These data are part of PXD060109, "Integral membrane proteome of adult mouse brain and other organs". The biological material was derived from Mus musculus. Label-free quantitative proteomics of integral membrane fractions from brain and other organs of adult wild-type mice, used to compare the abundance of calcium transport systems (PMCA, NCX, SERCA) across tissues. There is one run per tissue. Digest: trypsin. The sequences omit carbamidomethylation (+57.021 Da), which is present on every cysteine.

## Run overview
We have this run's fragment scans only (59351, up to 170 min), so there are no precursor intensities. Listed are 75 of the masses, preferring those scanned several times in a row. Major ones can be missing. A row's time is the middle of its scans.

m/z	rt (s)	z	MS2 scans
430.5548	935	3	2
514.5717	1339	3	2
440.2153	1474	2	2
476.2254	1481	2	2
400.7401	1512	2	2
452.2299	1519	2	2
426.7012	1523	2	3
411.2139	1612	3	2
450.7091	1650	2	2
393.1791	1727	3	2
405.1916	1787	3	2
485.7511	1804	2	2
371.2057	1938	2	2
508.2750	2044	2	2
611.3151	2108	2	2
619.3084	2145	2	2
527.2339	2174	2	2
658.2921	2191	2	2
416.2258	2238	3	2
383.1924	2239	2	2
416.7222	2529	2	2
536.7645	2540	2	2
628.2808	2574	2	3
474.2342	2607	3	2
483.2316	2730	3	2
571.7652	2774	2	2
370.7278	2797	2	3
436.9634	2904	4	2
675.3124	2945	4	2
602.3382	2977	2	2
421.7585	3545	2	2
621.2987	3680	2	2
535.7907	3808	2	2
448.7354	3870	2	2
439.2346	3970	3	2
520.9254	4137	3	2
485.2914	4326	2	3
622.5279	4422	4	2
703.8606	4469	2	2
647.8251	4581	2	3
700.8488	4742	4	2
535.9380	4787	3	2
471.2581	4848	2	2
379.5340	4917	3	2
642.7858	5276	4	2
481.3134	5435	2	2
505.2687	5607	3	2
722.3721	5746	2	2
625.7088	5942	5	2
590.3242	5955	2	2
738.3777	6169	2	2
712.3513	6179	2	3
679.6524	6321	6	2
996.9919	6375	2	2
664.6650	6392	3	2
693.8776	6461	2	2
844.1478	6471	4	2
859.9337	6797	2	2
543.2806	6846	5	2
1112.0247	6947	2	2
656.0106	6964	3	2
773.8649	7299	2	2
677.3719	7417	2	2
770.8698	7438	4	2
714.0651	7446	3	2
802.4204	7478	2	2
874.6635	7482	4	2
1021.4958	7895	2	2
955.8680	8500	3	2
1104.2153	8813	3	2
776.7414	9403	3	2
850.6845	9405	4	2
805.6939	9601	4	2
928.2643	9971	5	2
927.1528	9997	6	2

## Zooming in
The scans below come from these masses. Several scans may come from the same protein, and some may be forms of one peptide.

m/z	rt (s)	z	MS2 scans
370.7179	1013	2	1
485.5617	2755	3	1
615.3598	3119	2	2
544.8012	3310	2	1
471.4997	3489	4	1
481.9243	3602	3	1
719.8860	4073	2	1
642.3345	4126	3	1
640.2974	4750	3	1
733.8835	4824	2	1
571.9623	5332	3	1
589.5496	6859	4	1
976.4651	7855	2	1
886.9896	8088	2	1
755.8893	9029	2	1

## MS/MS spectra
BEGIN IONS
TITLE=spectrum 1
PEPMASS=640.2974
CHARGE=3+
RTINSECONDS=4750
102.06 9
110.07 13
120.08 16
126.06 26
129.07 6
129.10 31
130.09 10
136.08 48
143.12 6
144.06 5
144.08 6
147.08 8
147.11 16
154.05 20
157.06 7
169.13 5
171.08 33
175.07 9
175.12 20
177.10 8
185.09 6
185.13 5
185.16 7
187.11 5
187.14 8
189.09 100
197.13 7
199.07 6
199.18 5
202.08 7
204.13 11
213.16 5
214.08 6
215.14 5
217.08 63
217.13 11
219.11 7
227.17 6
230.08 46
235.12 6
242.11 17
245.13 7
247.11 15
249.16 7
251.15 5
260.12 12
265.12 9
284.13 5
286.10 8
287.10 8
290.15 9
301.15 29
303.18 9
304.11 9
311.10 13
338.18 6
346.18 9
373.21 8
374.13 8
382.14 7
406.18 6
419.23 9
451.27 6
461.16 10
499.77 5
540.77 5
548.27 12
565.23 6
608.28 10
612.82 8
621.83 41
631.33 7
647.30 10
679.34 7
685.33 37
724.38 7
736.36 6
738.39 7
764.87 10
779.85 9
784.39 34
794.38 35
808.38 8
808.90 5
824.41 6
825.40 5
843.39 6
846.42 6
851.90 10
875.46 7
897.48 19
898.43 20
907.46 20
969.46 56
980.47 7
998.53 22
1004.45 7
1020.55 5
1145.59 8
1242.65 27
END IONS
Sequences that fit: no peptide assigned

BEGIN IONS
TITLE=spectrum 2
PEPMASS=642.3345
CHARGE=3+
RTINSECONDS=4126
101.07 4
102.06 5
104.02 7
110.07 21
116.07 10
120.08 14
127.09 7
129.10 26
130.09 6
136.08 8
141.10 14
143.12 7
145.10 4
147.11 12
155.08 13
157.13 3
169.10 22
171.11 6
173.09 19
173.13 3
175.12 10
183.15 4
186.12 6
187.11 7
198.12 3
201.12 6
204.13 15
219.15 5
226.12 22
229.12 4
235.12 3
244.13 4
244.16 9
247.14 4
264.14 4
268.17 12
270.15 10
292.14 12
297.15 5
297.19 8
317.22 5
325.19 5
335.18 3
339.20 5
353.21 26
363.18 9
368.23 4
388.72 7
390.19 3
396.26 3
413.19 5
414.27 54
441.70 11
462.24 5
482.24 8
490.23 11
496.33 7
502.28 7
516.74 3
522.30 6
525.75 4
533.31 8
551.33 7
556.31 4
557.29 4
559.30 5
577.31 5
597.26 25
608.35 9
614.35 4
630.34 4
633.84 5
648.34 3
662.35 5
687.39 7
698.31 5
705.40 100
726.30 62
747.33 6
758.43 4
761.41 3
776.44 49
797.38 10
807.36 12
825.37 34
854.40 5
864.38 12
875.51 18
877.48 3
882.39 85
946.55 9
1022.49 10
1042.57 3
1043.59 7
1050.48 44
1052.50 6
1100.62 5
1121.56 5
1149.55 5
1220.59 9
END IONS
Sequences that fit:
- (ac)-ARPDDEVGPAVAPGHPLGK (0.99)
Protein: Choline/ethanolamine transporter FLVCR1 (Flvcr1, B2RXV4)
Peaks accounted for:
immonium E 102.06
immonium H 110.07
internal-GP-CO 127.09
y1-H2O+ 129.10
y1-NH3+ 130.09
internal-PA-CO 141.10
internal-AV-CO 143.12
y1+ 147.11
internal-GP 155.08
internal-PA 169.10
internal-AV 171.11
y2-H2O+ 186.12
y2-NH3+ 187.11
internal-EV-CO 201.12
y2+ 204.13
internal-GPA 226.12
internal-EV 229.12
internal-HP 235.12
internal-PAV 268.17
b2+ 270.15
internal-PGH 292.14
y3+ 317.22
internal-VGPA 325.19
internal-PAVA 339.20
y7++ 353.21
internal-APGH 363.18
y8++ 388.72
y4-H2O+ 396.26
b7++ 413.19
y4+ 414.27
b8++ 441.70
b4+ 482.24
b9++ 490.23
internal-PGHPL 502.28
b10-H2O++ 516.74
y11++ 522.30
b10++ 525.75
y5+ 551.33
internal-PGHPLG 559.30
b5+ 597.26
y6+ 608.35
a6+ 698.31
y7+ 705.40
b6+ 726.30
y8+ 776.44
a7+ 797.38
b7-H2O+ 807.36
b7+ 825.37
a8+ 854.40
b8-H2O+ 864.38
y9+ 875.51
b8+ 882.39
y10+ 946.55
a10+ 1022.49
y11+ 1043.59
b10+ 1050.48
y12+ 1100.62
a11+ 1121.56
b11+ 1149.55
b12+ 1220.59

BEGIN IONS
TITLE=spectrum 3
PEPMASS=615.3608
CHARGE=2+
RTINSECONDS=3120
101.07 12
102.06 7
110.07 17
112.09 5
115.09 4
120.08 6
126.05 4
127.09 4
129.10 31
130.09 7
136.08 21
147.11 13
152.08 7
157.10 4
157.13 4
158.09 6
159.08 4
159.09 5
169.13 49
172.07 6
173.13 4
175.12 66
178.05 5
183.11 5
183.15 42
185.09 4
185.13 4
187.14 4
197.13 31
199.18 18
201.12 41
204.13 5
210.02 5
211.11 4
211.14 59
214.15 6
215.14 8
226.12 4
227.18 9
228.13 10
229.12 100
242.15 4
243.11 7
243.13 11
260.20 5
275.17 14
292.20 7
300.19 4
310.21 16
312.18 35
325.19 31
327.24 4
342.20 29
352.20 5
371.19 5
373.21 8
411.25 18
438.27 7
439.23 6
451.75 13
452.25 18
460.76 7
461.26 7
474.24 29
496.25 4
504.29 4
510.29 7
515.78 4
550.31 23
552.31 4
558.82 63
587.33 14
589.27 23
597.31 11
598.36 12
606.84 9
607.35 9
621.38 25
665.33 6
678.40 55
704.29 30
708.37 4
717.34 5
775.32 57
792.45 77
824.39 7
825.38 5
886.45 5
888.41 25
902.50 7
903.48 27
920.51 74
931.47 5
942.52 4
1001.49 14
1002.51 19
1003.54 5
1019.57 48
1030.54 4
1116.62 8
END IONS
Sequences that fit:
- LPVQNGPIVHR (0.99)
Protein: Synaptojanin-2-binding protein (Synj2bp, Q9D6K5)
Peaks accounted for:
immonium Q 101.07
immonium H 110.07
immonium R-NH3 112.09
y1-NH3+ 158.09
internal-PV-CO 169.13
internal-NG 172.07
y1+ 175.12
a2+ 183.15
internal-PV 197.13
b2+ 211.14
internal-VQ 228.13
internal-QN 243.11
b3-H2O+ 292.20
b3+ 310.21
y2+ 312.18
internal-PVQ 325.19
y3+ 411.25
b4+ 438.27
internal-PVQN 439.23
y8-NH3++ 452.25
y8++ 460.76
y8++ M+1 461.26
internal-PVQNG 496.25
y9++ 510.29
y10-NH3++ 550.31
b5+ 552.31
y10++ 558.82
precursor-NH3++ 606.84
y5+ 621.38
y6+ 678.40
y7+ 792.45
y8-NH3+ 903.48
y8+ 920.51
y9+ 1019.57
y10+ 1116.62

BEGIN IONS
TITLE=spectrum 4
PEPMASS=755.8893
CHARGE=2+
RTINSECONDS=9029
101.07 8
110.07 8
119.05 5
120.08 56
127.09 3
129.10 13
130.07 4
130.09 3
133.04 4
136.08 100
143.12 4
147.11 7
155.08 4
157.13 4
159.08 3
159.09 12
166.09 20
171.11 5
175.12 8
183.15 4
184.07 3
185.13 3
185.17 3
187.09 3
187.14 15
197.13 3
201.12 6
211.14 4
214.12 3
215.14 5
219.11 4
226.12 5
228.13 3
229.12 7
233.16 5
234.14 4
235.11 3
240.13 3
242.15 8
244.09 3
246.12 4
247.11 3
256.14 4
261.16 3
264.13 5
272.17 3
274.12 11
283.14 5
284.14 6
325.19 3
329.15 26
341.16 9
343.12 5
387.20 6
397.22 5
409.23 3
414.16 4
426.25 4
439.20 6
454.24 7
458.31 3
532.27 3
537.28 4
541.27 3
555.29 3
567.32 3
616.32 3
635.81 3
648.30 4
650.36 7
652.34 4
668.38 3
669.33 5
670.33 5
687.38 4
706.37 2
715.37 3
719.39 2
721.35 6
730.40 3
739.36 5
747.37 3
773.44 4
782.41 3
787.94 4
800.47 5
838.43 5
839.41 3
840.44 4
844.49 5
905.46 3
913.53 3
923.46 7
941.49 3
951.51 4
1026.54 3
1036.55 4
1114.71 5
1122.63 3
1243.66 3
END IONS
Sequences that fit: unknown

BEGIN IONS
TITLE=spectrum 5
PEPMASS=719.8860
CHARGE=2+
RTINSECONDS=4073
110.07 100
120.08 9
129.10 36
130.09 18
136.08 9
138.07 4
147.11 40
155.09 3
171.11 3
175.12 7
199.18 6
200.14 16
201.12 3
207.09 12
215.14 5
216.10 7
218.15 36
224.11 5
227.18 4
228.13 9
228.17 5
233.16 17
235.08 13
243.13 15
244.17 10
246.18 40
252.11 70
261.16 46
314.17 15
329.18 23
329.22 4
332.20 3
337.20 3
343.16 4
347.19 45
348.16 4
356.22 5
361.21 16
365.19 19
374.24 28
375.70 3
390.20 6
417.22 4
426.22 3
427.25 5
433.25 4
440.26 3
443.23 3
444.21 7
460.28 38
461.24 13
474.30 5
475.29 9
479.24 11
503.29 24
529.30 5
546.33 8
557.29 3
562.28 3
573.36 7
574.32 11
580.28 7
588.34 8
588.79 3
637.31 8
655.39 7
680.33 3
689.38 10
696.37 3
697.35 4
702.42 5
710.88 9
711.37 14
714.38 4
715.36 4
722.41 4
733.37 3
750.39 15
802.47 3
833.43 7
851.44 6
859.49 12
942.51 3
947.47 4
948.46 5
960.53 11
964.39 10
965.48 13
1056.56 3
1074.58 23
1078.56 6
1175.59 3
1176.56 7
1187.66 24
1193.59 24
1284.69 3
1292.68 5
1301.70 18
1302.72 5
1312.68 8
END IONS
Sequences that fit:
- HNINTGLTNIDVK (0.99)
Protein: Choline/ethanolamine transporter FLVCR1 (Flvcr1, B2RXV4)
Peaks accounted for:
immonium H 110.07
y1-H2O+ 129.10
y1-NH3+ 130.09
y1+ 147.11
internal-GL 171.11
internal-NI-CO 200.14
internal-LT 215.14
internal-NT 216.10
a2+ 224.11
internal-NI 228.13
y2-H2O+ 228.17
b2-NH3+ 235.08
y2+ 246.18
b2+ 252.11
internal-INT 329.18
a3+ 337.20
internal-NID 343.16
y3+ 361.21
b3+ 365.19
b7++ 375.70
b8-H2O++ 417.22
b8++ 426.22
internal-TNID 444.21
b4+ 479.24
b5-H2O+ 562.28
b5+ 580.28
y5+ 588.34
b11-NH3++ 588.79
b6+ 637.31
y6+ 689.38
precursor-H2O++ 710.88
precursor-NH3++ 711.37
b7-NH3+ 733.37
b7+ 750.39
y7+ 802.47
b8-H2O+ 833.43
b8+ 851.44
y8+ 859.49
b9-H2O+ 947.47
b9-NH3+ 948.46
y9+ 960.53
b9+ 965.48
y10-H2O+ 1056.56
y10+ 1074.58
b10+ 1078.56
b11-H2O+ 1175.59
b11-NH3+ 1176.56
y11+ 1187.66
b11+ 1193.59
y12-NH3+ 1284.69
y12+ 1301.70

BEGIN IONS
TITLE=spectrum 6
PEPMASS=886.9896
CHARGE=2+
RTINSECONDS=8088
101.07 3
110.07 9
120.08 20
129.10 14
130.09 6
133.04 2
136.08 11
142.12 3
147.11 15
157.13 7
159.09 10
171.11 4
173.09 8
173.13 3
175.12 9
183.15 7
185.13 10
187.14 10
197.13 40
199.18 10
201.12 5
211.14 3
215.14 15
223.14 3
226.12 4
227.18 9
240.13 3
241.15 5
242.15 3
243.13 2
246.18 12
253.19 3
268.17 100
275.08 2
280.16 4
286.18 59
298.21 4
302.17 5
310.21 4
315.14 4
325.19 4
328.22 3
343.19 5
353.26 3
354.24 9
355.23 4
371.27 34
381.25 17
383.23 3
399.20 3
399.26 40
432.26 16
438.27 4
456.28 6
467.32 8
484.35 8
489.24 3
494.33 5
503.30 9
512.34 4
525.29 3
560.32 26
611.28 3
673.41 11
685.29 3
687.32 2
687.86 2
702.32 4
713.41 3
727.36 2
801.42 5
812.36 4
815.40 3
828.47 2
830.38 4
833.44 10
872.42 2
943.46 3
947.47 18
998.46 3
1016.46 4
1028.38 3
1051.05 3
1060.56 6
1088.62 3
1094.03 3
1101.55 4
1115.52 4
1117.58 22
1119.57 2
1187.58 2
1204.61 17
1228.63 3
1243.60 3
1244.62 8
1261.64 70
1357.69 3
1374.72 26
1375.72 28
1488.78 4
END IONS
Sequences that fit:
- LTALLGSGLNCLGAWVK (0.99)
Protein: Choline/ethanolamine transporter FLVCR1 (Flvcr1, B2RXV4)
Peaks accounted for:
y1-H2O+ 129.10
y1-NH3+ 130.09
immonium C(cam) 133.04
y1+ 147.11
internal-AL-CO 157.13
immonium W 159.09
internal-LG 171.11
internal-TA 173.09
internal-AL 185.13
a2+ 187.14
b2-H2O+ 197.13
internal-LL-CO 199.18
b2+ 215.14
internal-LL 227.18
internal-LGA 242.15
y2+ 246.18
b3-H2O+ 268.17
internal-NC 275.08
b3+ 286.18
internal-ALL 298.21
internal-GAW 315.14
internal-ALLG 355.23
a4+ 371.27
b4-H2O+ 381.25
b4+ 399.26
y3+ 432.26
a5+ 484.35
b5-H2O+ 494.33
y4+ 503.30
b5+ 512.34
y5+ 560.32
y6+ 673.41
y13++ 687.86
b8+ 713.41
y7+ 833.44
y8+ 947.47
y9+ 1060.56
y10+ 1117.58
y11+ 1204.61
y12+ 1261.64
y13-NH3+ 1357.69
y13+ 1374.72
y13+ M+1 1375.72

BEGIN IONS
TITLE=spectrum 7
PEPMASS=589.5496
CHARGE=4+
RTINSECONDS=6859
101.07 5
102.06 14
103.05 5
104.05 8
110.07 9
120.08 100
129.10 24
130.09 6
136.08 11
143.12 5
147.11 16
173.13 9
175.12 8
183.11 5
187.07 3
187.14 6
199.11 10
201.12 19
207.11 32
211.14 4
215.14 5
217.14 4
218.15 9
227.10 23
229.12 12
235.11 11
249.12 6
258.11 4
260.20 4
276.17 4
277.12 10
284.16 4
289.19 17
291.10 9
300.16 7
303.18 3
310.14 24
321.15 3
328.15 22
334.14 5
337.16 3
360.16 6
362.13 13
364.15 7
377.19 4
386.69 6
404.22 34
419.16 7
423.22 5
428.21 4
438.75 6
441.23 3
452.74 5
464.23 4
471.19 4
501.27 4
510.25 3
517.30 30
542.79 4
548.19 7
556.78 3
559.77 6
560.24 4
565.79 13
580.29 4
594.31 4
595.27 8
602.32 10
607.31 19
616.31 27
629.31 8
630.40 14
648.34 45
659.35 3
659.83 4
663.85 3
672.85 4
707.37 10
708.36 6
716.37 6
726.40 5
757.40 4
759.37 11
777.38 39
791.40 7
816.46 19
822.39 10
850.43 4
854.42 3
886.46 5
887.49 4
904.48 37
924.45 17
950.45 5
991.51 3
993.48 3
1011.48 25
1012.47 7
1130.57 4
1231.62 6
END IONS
Sequences that fit:
- FKKEEEIPETISFEMLDAAK (0.99)
Protein: Protein FAM162A (Fam162a, Q9D6U8)
Peaks accounted for:
immonium E 102.06
immonium M 104.05
immonium F 120.08
y1-H2O+ 129.10
y1-NH3+ 130.09
y1+ 147.11
internal-DA 187.07
internal-TI-CO 187.14
internal-PE-CO 199.11
y2-NH3+ 201.12
internal-SF-CO 207.11
internal-IP 211.14
internal-TI 215.14
y2+ 218.15
internal-PE 227.10
internal-LD 229.12
internal-SF 235.11
internal-FE-CO 249.12
internal-DAA 258.11
b2+ 276.17
internal-FE 277.12
y3+ 289.19
internal-LDA 300.16
internal-PET-H2O 310.14
internal-PET 328.15
internal-MLD 360.16
internal-SFE 364.15
y4+ 404.22
internal-IPET 441.23
b7++ 452.74
b8++ 501.27
y5+ 517.30
b9-H2O++ 556.78
b9++ 565.79
b10-H2O++ 607.31
b10++ 616.31
y6+ 648.34
b11-H2O++ 663.85
b11++ 672.85
b12-H2O++ 707.37
b12++ 716.37
y7-H2O+ 759.37
y7+ 777.38
b6+ 791.40
b14++ 854.42
b7-H2O+ 886.46
b7+ 904.48
y8+ 924.45
y9-H2O+ 993.48
y9+ 1011.48
b9+ 1130.57
b10+ 1231.62

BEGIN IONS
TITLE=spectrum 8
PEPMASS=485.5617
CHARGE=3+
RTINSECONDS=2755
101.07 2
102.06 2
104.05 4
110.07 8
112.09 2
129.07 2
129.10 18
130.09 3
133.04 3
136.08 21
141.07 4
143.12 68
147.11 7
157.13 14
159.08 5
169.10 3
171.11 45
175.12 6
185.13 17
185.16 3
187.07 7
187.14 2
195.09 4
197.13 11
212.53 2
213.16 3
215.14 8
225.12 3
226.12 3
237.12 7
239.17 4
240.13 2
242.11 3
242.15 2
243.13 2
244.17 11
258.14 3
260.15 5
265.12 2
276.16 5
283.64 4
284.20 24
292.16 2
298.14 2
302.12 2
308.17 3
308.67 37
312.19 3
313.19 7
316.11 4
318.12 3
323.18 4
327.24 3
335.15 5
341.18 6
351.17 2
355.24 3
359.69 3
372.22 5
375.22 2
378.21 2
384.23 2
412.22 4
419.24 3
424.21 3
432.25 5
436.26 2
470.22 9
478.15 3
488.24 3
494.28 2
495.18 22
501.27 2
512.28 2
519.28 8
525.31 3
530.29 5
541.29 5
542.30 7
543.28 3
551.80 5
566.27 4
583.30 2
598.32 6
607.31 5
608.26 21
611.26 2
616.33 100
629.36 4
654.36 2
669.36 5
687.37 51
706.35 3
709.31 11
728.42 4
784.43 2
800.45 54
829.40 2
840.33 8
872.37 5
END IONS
Sequences that fit:
- KGHLM(ox)YTLCCR (0.99)
Protein: Alpha-defensin 7 (Defa7, P50705) (or a close relative)
Peaks accounted for:
immonium M 104.05
immonium H 110.07
immonium R-NH3 112.09
immonium C(cam) 133.04
immonium Y 136.08
b2-NH3+ 169.10
y1+ 175.12
b5-NH3++ 283.64
b5++ 292.16
y2-NH3+ 318.12
b3+ 323.18
y2+ 335.15
b4-NH3+ 419.24
b7++ 424.21
b4+ 436.26
y3-NH3+ 478.15
y3+ 495.18
b5-NH3+ 566.27
b5+ 583.30
y4+ 608.26
y5+ 709.31
b7-H2O+ 829.40
y6+ 872.37
Probably co-isolated: AVIAPSGVEK, 2+, precursor 485.78. Ions: y1+ 147.11, b2+ 171.11, y2+ 276.16, b3+ 284.20, b4+ 355.24, y3+ 375.22, y4+ 432.25, y5+ 519.28, y6+ 616.33, y7+ 687.37, y8+ 800.45

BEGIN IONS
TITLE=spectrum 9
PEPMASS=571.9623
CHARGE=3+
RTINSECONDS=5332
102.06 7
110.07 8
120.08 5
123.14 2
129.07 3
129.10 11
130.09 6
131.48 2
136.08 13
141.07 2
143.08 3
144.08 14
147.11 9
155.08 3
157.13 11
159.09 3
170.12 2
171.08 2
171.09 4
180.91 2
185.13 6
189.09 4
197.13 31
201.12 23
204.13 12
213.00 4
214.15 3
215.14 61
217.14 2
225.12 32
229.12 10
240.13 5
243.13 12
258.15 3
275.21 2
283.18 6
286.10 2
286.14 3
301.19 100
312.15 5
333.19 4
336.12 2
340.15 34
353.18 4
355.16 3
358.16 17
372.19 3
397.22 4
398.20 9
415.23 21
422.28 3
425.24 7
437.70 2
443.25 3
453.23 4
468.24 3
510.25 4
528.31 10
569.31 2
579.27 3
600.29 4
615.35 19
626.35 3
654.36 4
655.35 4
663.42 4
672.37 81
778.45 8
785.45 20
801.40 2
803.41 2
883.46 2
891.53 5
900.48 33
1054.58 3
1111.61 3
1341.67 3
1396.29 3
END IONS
Sequences that fit:
- LASTDDGYIDLQFKK (0.90)
Protein: Transmembrane protein 230 (Tmem230, Q8CIB6)
Peaks accounted for:
immonium F 120.08
y1-H2O+ 129.10
y1-NH3+ 130.09
immonium Y 136.08
y1+ 147.11
a2+ 157.13
b2+ 185.13
y2+ 275.21
y3+ 422.28
y5+ 663.42
y6+ 778.45
y7+ 891.53
y8+ 1054.58
y9+ 1111.61
y11+ 1341.67
Probably co-isolated: ELDLGSLNPGK, 2+, precursor 571.81. Ions: y2+ 204.13, b2+ 243.13, y3+ 301.19, b3+ 358.16, y4+ 415.23, y5+ 528.31, y6+ 615.35, y7+ 672.37, y8+ 785.45, y9+ 900.48

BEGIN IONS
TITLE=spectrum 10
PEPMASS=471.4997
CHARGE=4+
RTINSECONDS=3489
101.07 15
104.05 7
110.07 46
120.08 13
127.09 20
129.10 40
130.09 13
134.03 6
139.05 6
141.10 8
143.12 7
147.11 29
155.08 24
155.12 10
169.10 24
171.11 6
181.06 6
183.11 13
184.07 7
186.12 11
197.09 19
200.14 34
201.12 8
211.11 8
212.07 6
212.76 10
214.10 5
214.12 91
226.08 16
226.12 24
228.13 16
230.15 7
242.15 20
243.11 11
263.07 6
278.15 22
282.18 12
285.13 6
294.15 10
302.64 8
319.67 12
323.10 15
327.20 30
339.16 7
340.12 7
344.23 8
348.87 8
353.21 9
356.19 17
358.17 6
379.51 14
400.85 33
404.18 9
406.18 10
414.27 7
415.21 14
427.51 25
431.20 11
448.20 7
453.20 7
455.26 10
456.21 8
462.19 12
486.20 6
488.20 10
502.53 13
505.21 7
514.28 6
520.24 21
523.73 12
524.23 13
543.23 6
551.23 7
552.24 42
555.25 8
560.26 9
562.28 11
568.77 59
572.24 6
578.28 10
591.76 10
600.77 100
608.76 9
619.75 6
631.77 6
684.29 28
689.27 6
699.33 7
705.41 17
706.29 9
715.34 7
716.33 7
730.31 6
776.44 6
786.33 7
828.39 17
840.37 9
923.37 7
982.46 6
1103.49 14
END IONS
Relative to scan 2, this peptide measures about 42.01 Da lighter. Recurring here: scan 2's y1+, y4+, y7+, y7++ and y8+. Moved by the same mass: that scan's b5+ to 555.25, b6+ to 684.29, b8+ to 840.37.
Sequences that fit:
- ARPDDEVGPAVAPGHPLGK (0.90)
Protein: Choline/ethanolamine transporter FLVCR1 (Flvcr1, B2RXV4)
Peaks accounted for:
immonium H 110.07
y1-H2O+ 129.10
y1-NH3+ 130.09
y1+ 147.11
y2-H2O+ 186.12
y7++ 353.21
y4+ 414.27
b5+ 555.25
b6+ 684.29
y7+ 705.41
y8+ 776.44
b8+ 840.37

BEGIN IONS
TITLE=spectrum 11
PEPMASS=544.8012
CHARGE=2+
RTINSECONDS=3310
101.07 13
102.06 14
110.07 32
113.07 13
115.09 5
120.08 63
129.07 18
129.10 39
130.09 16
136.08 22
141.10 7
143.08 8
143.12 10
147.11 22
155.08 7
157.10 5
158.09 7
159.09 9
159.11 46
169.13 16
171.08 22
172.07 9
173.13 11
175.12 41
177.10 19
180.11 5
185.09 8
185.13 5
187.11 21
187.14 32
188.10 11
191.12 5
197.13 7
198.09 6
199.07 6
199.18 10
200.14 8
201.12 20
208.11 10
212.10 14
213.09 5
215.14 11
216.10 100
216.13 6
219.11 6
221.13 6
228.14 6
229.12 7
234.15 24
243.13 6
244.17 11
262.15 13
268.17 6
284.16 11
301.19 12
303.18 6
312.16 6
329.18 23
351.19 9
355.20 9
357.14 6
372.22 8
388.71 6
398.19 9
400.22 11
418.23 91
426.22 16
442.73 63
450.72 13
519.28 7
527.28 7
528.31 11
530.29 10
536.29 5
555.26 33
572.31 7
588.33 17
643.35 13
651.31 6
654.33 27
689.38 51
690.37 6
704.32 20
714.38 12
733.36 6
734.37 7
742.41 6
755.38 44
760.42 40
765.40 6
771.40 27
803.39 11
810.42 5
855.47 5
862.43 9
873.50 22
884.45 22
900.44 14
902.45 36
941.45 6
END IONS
Sequences that fit:
- TNLATGLPSSK (0.99)
Protein: Transmembrane protein 230 (Tmem230, Q8CIB6)
Peaks accounted for:
y1-H2O+ 129.10
y1-NH3+ 130.09
y1+ 147.11
a2+ 188.10
b2-H2O+ 198.09
b2-NH3+ 199.07
b2+ 216.10
y2-H2O+ 216.13
y2+ 234.15
internal-GLP 268.17
a3+ 301.19
b3-NH3+ 312.16
b3+ 329.18
internal-GLPS 355.20
a4+ 372.22
b4+ 400.22
y4+ 418.23
precursor-NH3++ 536.29
y6+ 588.33
y7+ 689.38
y8-H2O+ 742.41
y8+ 760.42
y9+ 873.50

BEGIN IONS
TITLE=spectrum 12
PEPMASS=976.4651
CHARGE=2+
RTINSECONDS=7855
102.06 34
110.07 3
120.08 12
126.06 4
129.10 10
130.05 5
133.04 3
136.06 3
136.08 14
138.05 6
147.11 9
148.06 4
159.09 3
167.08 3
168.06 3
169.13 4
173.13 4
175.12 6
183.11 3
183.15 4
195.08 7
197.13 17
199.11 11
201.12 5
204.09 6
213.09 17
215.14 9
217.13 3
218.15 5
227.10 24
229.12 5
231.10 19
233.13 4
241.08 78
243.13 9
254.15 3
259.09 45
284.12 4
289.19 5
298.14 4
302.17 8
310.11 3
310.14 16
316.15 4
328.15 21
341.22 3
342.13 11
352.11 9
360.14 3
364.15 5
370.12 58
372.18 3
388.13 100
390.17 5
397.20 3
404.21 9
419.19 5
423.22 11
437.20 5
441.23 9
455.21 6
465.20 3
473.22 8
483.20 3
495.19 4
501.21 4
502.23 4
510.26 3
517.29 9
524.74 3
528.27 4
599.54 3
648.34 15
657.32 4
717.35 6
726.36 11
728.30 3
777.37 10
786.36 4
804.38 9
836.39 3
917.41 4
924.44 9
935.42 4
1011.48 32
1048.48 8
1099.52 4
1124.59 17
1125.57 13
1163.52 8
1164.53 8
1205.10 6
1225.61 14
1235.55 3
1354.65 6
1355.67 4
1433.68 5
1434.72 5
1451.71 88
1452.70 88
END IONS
Relative to scan 7, this peptide measures about 403.25 Da lighter. The peaks in common include that scan's y2+, y3+, y4+, y5+, y6+, y7+, y8+ and y9+. Moved by the same mass: that scan's b6+ to 388.13 (b3+ here), b7+ to 501.21 (b4+ here).
Sequences that fit:
- EEEIPETISFEMLDAAK (0.99)
Protein: Protein FAM162A (Fam162a, Q9D6U8)
Peaks accounted for:
a1+ 102.06
immonium F 120.08
y1-H2O+ 129.10
y1+ 147.11
internal-TI-H2O 197.13
internal-PE-CO 199.11
y2-NH3+ 201.12
internal-TI 215.14
y2+ 218.15
internal-PE 227.10
internal-LD 229.12
a2+ 231.10
b2-H2O+ 241.08
internal-EI 243.13
b2+ 259.09
y3+ 289.19
internal-TIS 302.17
internal-PET-H2O 310.14
internal-PET 328.15
a3+ 360.14
internal-SFE 364.15
b3-H2O+ 370.12
internal-EEI 372.18
b3+ 388.13
y4+ 404.21
internal-IPET 441.23
a4+ 473.22
b4-H2O+ 483.20
internal-SFEM 495.19
b4+ 501.21
y5+ 517.29
internal-PETIS 528.27
y6+ 648.34
y13-H2O++ 717.35
y13++ 726.36
y7+ 777.37
y8+ 924.44
y9+ 1011.48
y11+ 1225.61
y12+ 1354.65
y13+ 1451.71
y13+ M+1 1452.70

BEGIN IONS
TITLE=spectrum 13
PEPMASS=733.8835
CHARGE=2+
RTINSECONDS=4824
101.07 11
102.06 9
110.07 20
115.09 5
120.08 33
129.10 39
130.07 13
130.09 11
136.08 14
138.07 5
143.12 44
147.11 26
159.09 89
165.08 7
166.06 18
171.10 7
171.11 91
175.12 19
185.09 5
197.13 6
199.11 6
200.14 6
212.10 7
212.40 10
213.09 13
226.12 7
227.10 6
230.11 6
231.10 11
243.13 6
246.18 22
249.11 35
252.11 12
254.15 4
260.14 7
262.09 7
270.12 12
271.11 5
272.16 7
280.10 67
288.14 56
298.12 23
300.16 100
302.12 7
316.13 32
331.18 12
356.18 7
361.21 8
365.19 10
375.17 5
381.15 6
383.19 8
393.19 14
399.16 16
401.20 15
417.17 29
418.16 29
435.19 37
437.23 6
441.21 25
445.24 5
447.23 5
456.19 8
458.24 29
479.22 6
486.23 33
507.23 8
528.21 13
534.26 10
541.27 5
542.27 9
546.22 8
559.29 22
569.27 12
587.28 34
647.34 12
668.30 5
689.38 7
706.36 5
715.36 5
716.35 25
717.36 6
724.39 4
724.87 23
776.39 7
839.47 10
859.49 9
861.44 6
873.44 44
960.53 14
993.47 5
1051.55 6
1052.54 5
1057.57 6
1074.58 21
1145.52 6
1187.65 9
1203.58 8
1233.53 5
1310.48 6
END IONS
Compared with scan 5, this peptide measures about 28.00 Da heavier. The peaks in common include scan 5's y1+, y2+, y3+, y6+, y8+, y9+, y10+ and y11+. Moved by the same mass: scan 5's b2+ to 280.10, b3+ to 393.19, b4+ to 507.23, b9+ to 993.47.
Sequences that fit:
- (fo)-HNINTGLTNIDVK (0.90)
Protein: Choline/ethanolamine transporter FLVCR1 (Flvcr1, B2RXV4)
Peaks accounted for:
immonium H 110.07
y1-H2O+ 129.10
y1-NH3+ 130.09
a1+ 138.07
y1+ 147.11
b1+ 166.06
y2+ 246.18
a2+ 252.11
internal-TGL-H2O 254.15
b2-H2O+ 262.09
internal-TGL 272.16
b2+ 280.10
y3+ 361.21
a3+ 365.19
b3-H2O+ 375.17
b3+ 393.19
b4+ 507.23
y6+ 689.38
precursor-H2O++ 724.87
y8+ 859.49
y9+ 960.53
b9+ 993.47
y10+ 1074.58
y11+ 1187.65
b11-H2O+ 1203.58

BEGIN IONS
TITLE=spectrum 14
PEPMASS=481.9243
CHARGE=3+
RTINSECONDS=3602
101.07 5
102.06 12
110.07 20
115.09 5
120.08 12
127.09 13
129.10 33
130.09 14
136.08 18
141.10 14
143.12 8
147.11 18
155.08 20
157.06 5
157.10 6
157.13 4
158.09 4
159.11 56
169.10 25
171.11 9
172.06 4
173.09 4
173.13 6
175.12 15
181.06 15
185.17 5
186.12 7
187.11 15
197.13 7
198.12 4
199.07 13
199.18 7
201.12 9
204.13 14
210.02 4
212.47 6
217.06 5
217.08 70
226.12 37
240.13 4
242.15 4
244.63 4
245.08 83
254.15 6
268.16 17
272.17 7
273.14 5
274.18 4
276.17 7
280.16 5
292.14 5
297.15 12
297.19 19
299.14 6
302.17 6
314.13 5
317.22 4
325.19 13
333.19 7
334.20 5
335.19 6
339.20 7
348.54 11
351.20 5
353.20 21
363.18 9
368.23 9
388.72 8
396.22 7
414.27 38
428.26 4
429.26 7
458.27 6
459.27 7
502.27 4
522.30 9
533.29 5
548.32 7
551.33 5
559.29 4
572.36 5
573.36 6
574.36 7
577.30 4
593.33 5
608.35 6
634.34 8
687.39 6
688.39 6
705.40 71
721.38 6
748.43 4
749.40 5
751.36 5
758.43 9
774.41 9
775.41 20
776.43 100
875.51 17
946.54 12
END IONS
Compared with scan 10, this peptide measures about 439.22 Da lighter. The peaks in common include that scan's y1+, y4+, y7+, y7++ and y8+. Moved by the same mass: that scan's b6+ to 245.08 (b2+ here).
Sequences that fit:
- DEVGPAVAPGHPLGK (0.99)
Protein: Choline/ethanolamine transporter FLVCR1 (Flvcr1, B2RXV4)
Peaks accounted for:
immonium E 102.06
immonium H 110.07
internal-GP-CO 127.09
y1-H2O+ 129.10
y1-NH3+ 130.09
internal-PA-CO 141.10
internal-AV-CO 143.12
y1+ 147.11
internal-GP 155.08
internal-VG 157.10
y3++ 159.11
internal-PA 169.10
internal-AV 171.11
y2-H2O+ 186.12
y2-NH3+ 187.11
y2+ 204.13
a2+ 217.08
internal-GPA 226.12
internal-AVA 242.15
b2+ 245.08
internal-VGP 254.15
internal-PAV 268.16
y5++ 276.17
internal-PGH 292.14
y3+ 317.22
internal-VGPA 325.19
internal-PAVA 339.20
y7++ 353.20
internal-APGH 363.18
y8++ 388.72
y4+ 414.27
internal-PGHPL 502.27
y11++ 522.30
y5+ 551.33
y6+ 608.35
y7-NH3+ 688.39
y7+ 705.40
y8+ 776.43
y9+ 875.51
y10+ 946.54

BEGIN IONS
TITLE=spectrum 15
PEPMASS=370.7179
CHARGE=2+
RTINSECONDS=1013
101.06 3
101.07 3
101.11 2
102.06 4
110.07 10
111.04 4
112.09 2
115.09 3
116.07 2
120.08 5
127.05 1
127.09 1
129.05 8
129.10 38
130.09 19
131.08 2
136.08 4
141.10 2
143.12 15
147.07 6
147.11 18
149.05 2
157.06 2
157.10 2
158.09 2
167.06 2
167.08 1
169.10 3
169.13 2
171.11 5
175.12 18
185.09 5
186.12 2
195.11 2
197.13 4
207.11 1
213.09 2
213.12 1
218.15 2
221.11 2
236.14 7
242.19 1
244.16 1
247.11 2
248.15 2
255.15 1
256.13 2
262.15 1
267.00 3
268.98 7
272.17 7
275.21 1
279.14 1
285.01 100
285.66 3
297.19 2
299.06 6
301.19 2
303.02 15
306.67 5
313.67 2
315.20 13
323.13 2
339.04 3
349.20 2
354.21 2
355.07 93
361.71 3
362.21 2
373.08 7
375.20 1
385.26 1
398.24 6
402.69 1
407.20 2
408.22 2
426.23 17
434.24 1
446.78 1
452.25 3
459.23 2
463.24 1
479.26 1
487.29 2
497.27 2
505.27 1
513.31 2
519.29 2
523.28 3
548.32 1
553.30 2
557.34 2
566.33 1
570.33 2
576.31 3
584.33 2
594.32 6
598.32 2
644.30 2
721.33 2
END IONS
Sequences that fit:
- EKAPPAK (0.40)
- KEAPPAK (0.20)
Another sequence also explains some of the peaks.
Fragments explained for the first candidate:
immonium K 101.11
a1+ 102.06
y1-H2O+ 129.10
y1-NH3+ 130.09
y1+ 147.11
y2+ 218.15
b5++ 262.15
y3-H2O+ 297.19
a3+ 301.19
y3+ 315.20
precursor-H2O++ 361.71
precursor-NH3++ 362.21
a4+ 398.24
b4-H2O+ 408.22
b4+ 426.23
b5-H2O+ 505.27
b5+ 523.28
a6+ 566.33
b6-H2O+ 576.31
b6+ 594.32

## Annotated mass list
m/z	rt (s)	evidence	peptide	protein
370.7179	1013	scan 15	EKAPPAK (only a guess)	-
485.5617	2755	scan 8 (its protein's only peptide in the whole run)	KGHLM(ox)YTLCCR	Defa7 (or a close relative) (rests on one peptide)
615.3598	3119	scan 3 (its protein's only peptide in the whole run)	LPVQNGPIVHR	Synj2bp (rests on one peptide)
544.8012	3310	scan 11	TNLATGLPSSK	Tmem230
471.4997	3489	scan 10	ARPDDEVGPAVAPGHPLGK	Flvcr1
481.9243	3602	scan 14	DEVGPAVAPGHPLGK	Flvcr1
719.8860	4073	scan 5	HNINTGLTNIDVK	Flvcr1
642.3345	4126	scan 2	(ac)-ARPDDEVGPAVAPGHPLGK	Flvcr1
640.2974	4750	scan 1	no label	-
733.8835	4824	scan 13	(fo)-HNINTGLTNIDVK	Flvcr1
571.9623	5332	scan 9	LASTDDGYIDLQFKK	Tmem230
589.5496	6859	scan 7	FKKEEEIPETISFEMLDAAK	Fam162a
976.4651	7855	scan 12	EEEIPETISFEMLDAAK	Fam162a
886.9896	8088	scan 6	LTALLGSGLNCLGAWVK	Flvcr1
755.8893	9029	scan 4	no label	-

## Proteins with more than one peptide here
- Scans 2, 5, 6, 10, 13 and 14: 4 peptides of Choline/ethanolamine transporter FLVCR1 (Flvcr1, B2RXV4). These scans cover residues 2-20, 168-184 and 524-536 of its 560 residues.
- Scans 7 and 12: 2 peptides of Protein FAM162A (Fam162a, Q9D6U8). These scans cover residues 78-97 of its 155 residues.
- Scans 9 and 11: 2 peptides of Transmembrane protein 230 (Tmem230, Q8CIB6). These scans cover residues 6-16 and 22-36 of its 120 residues.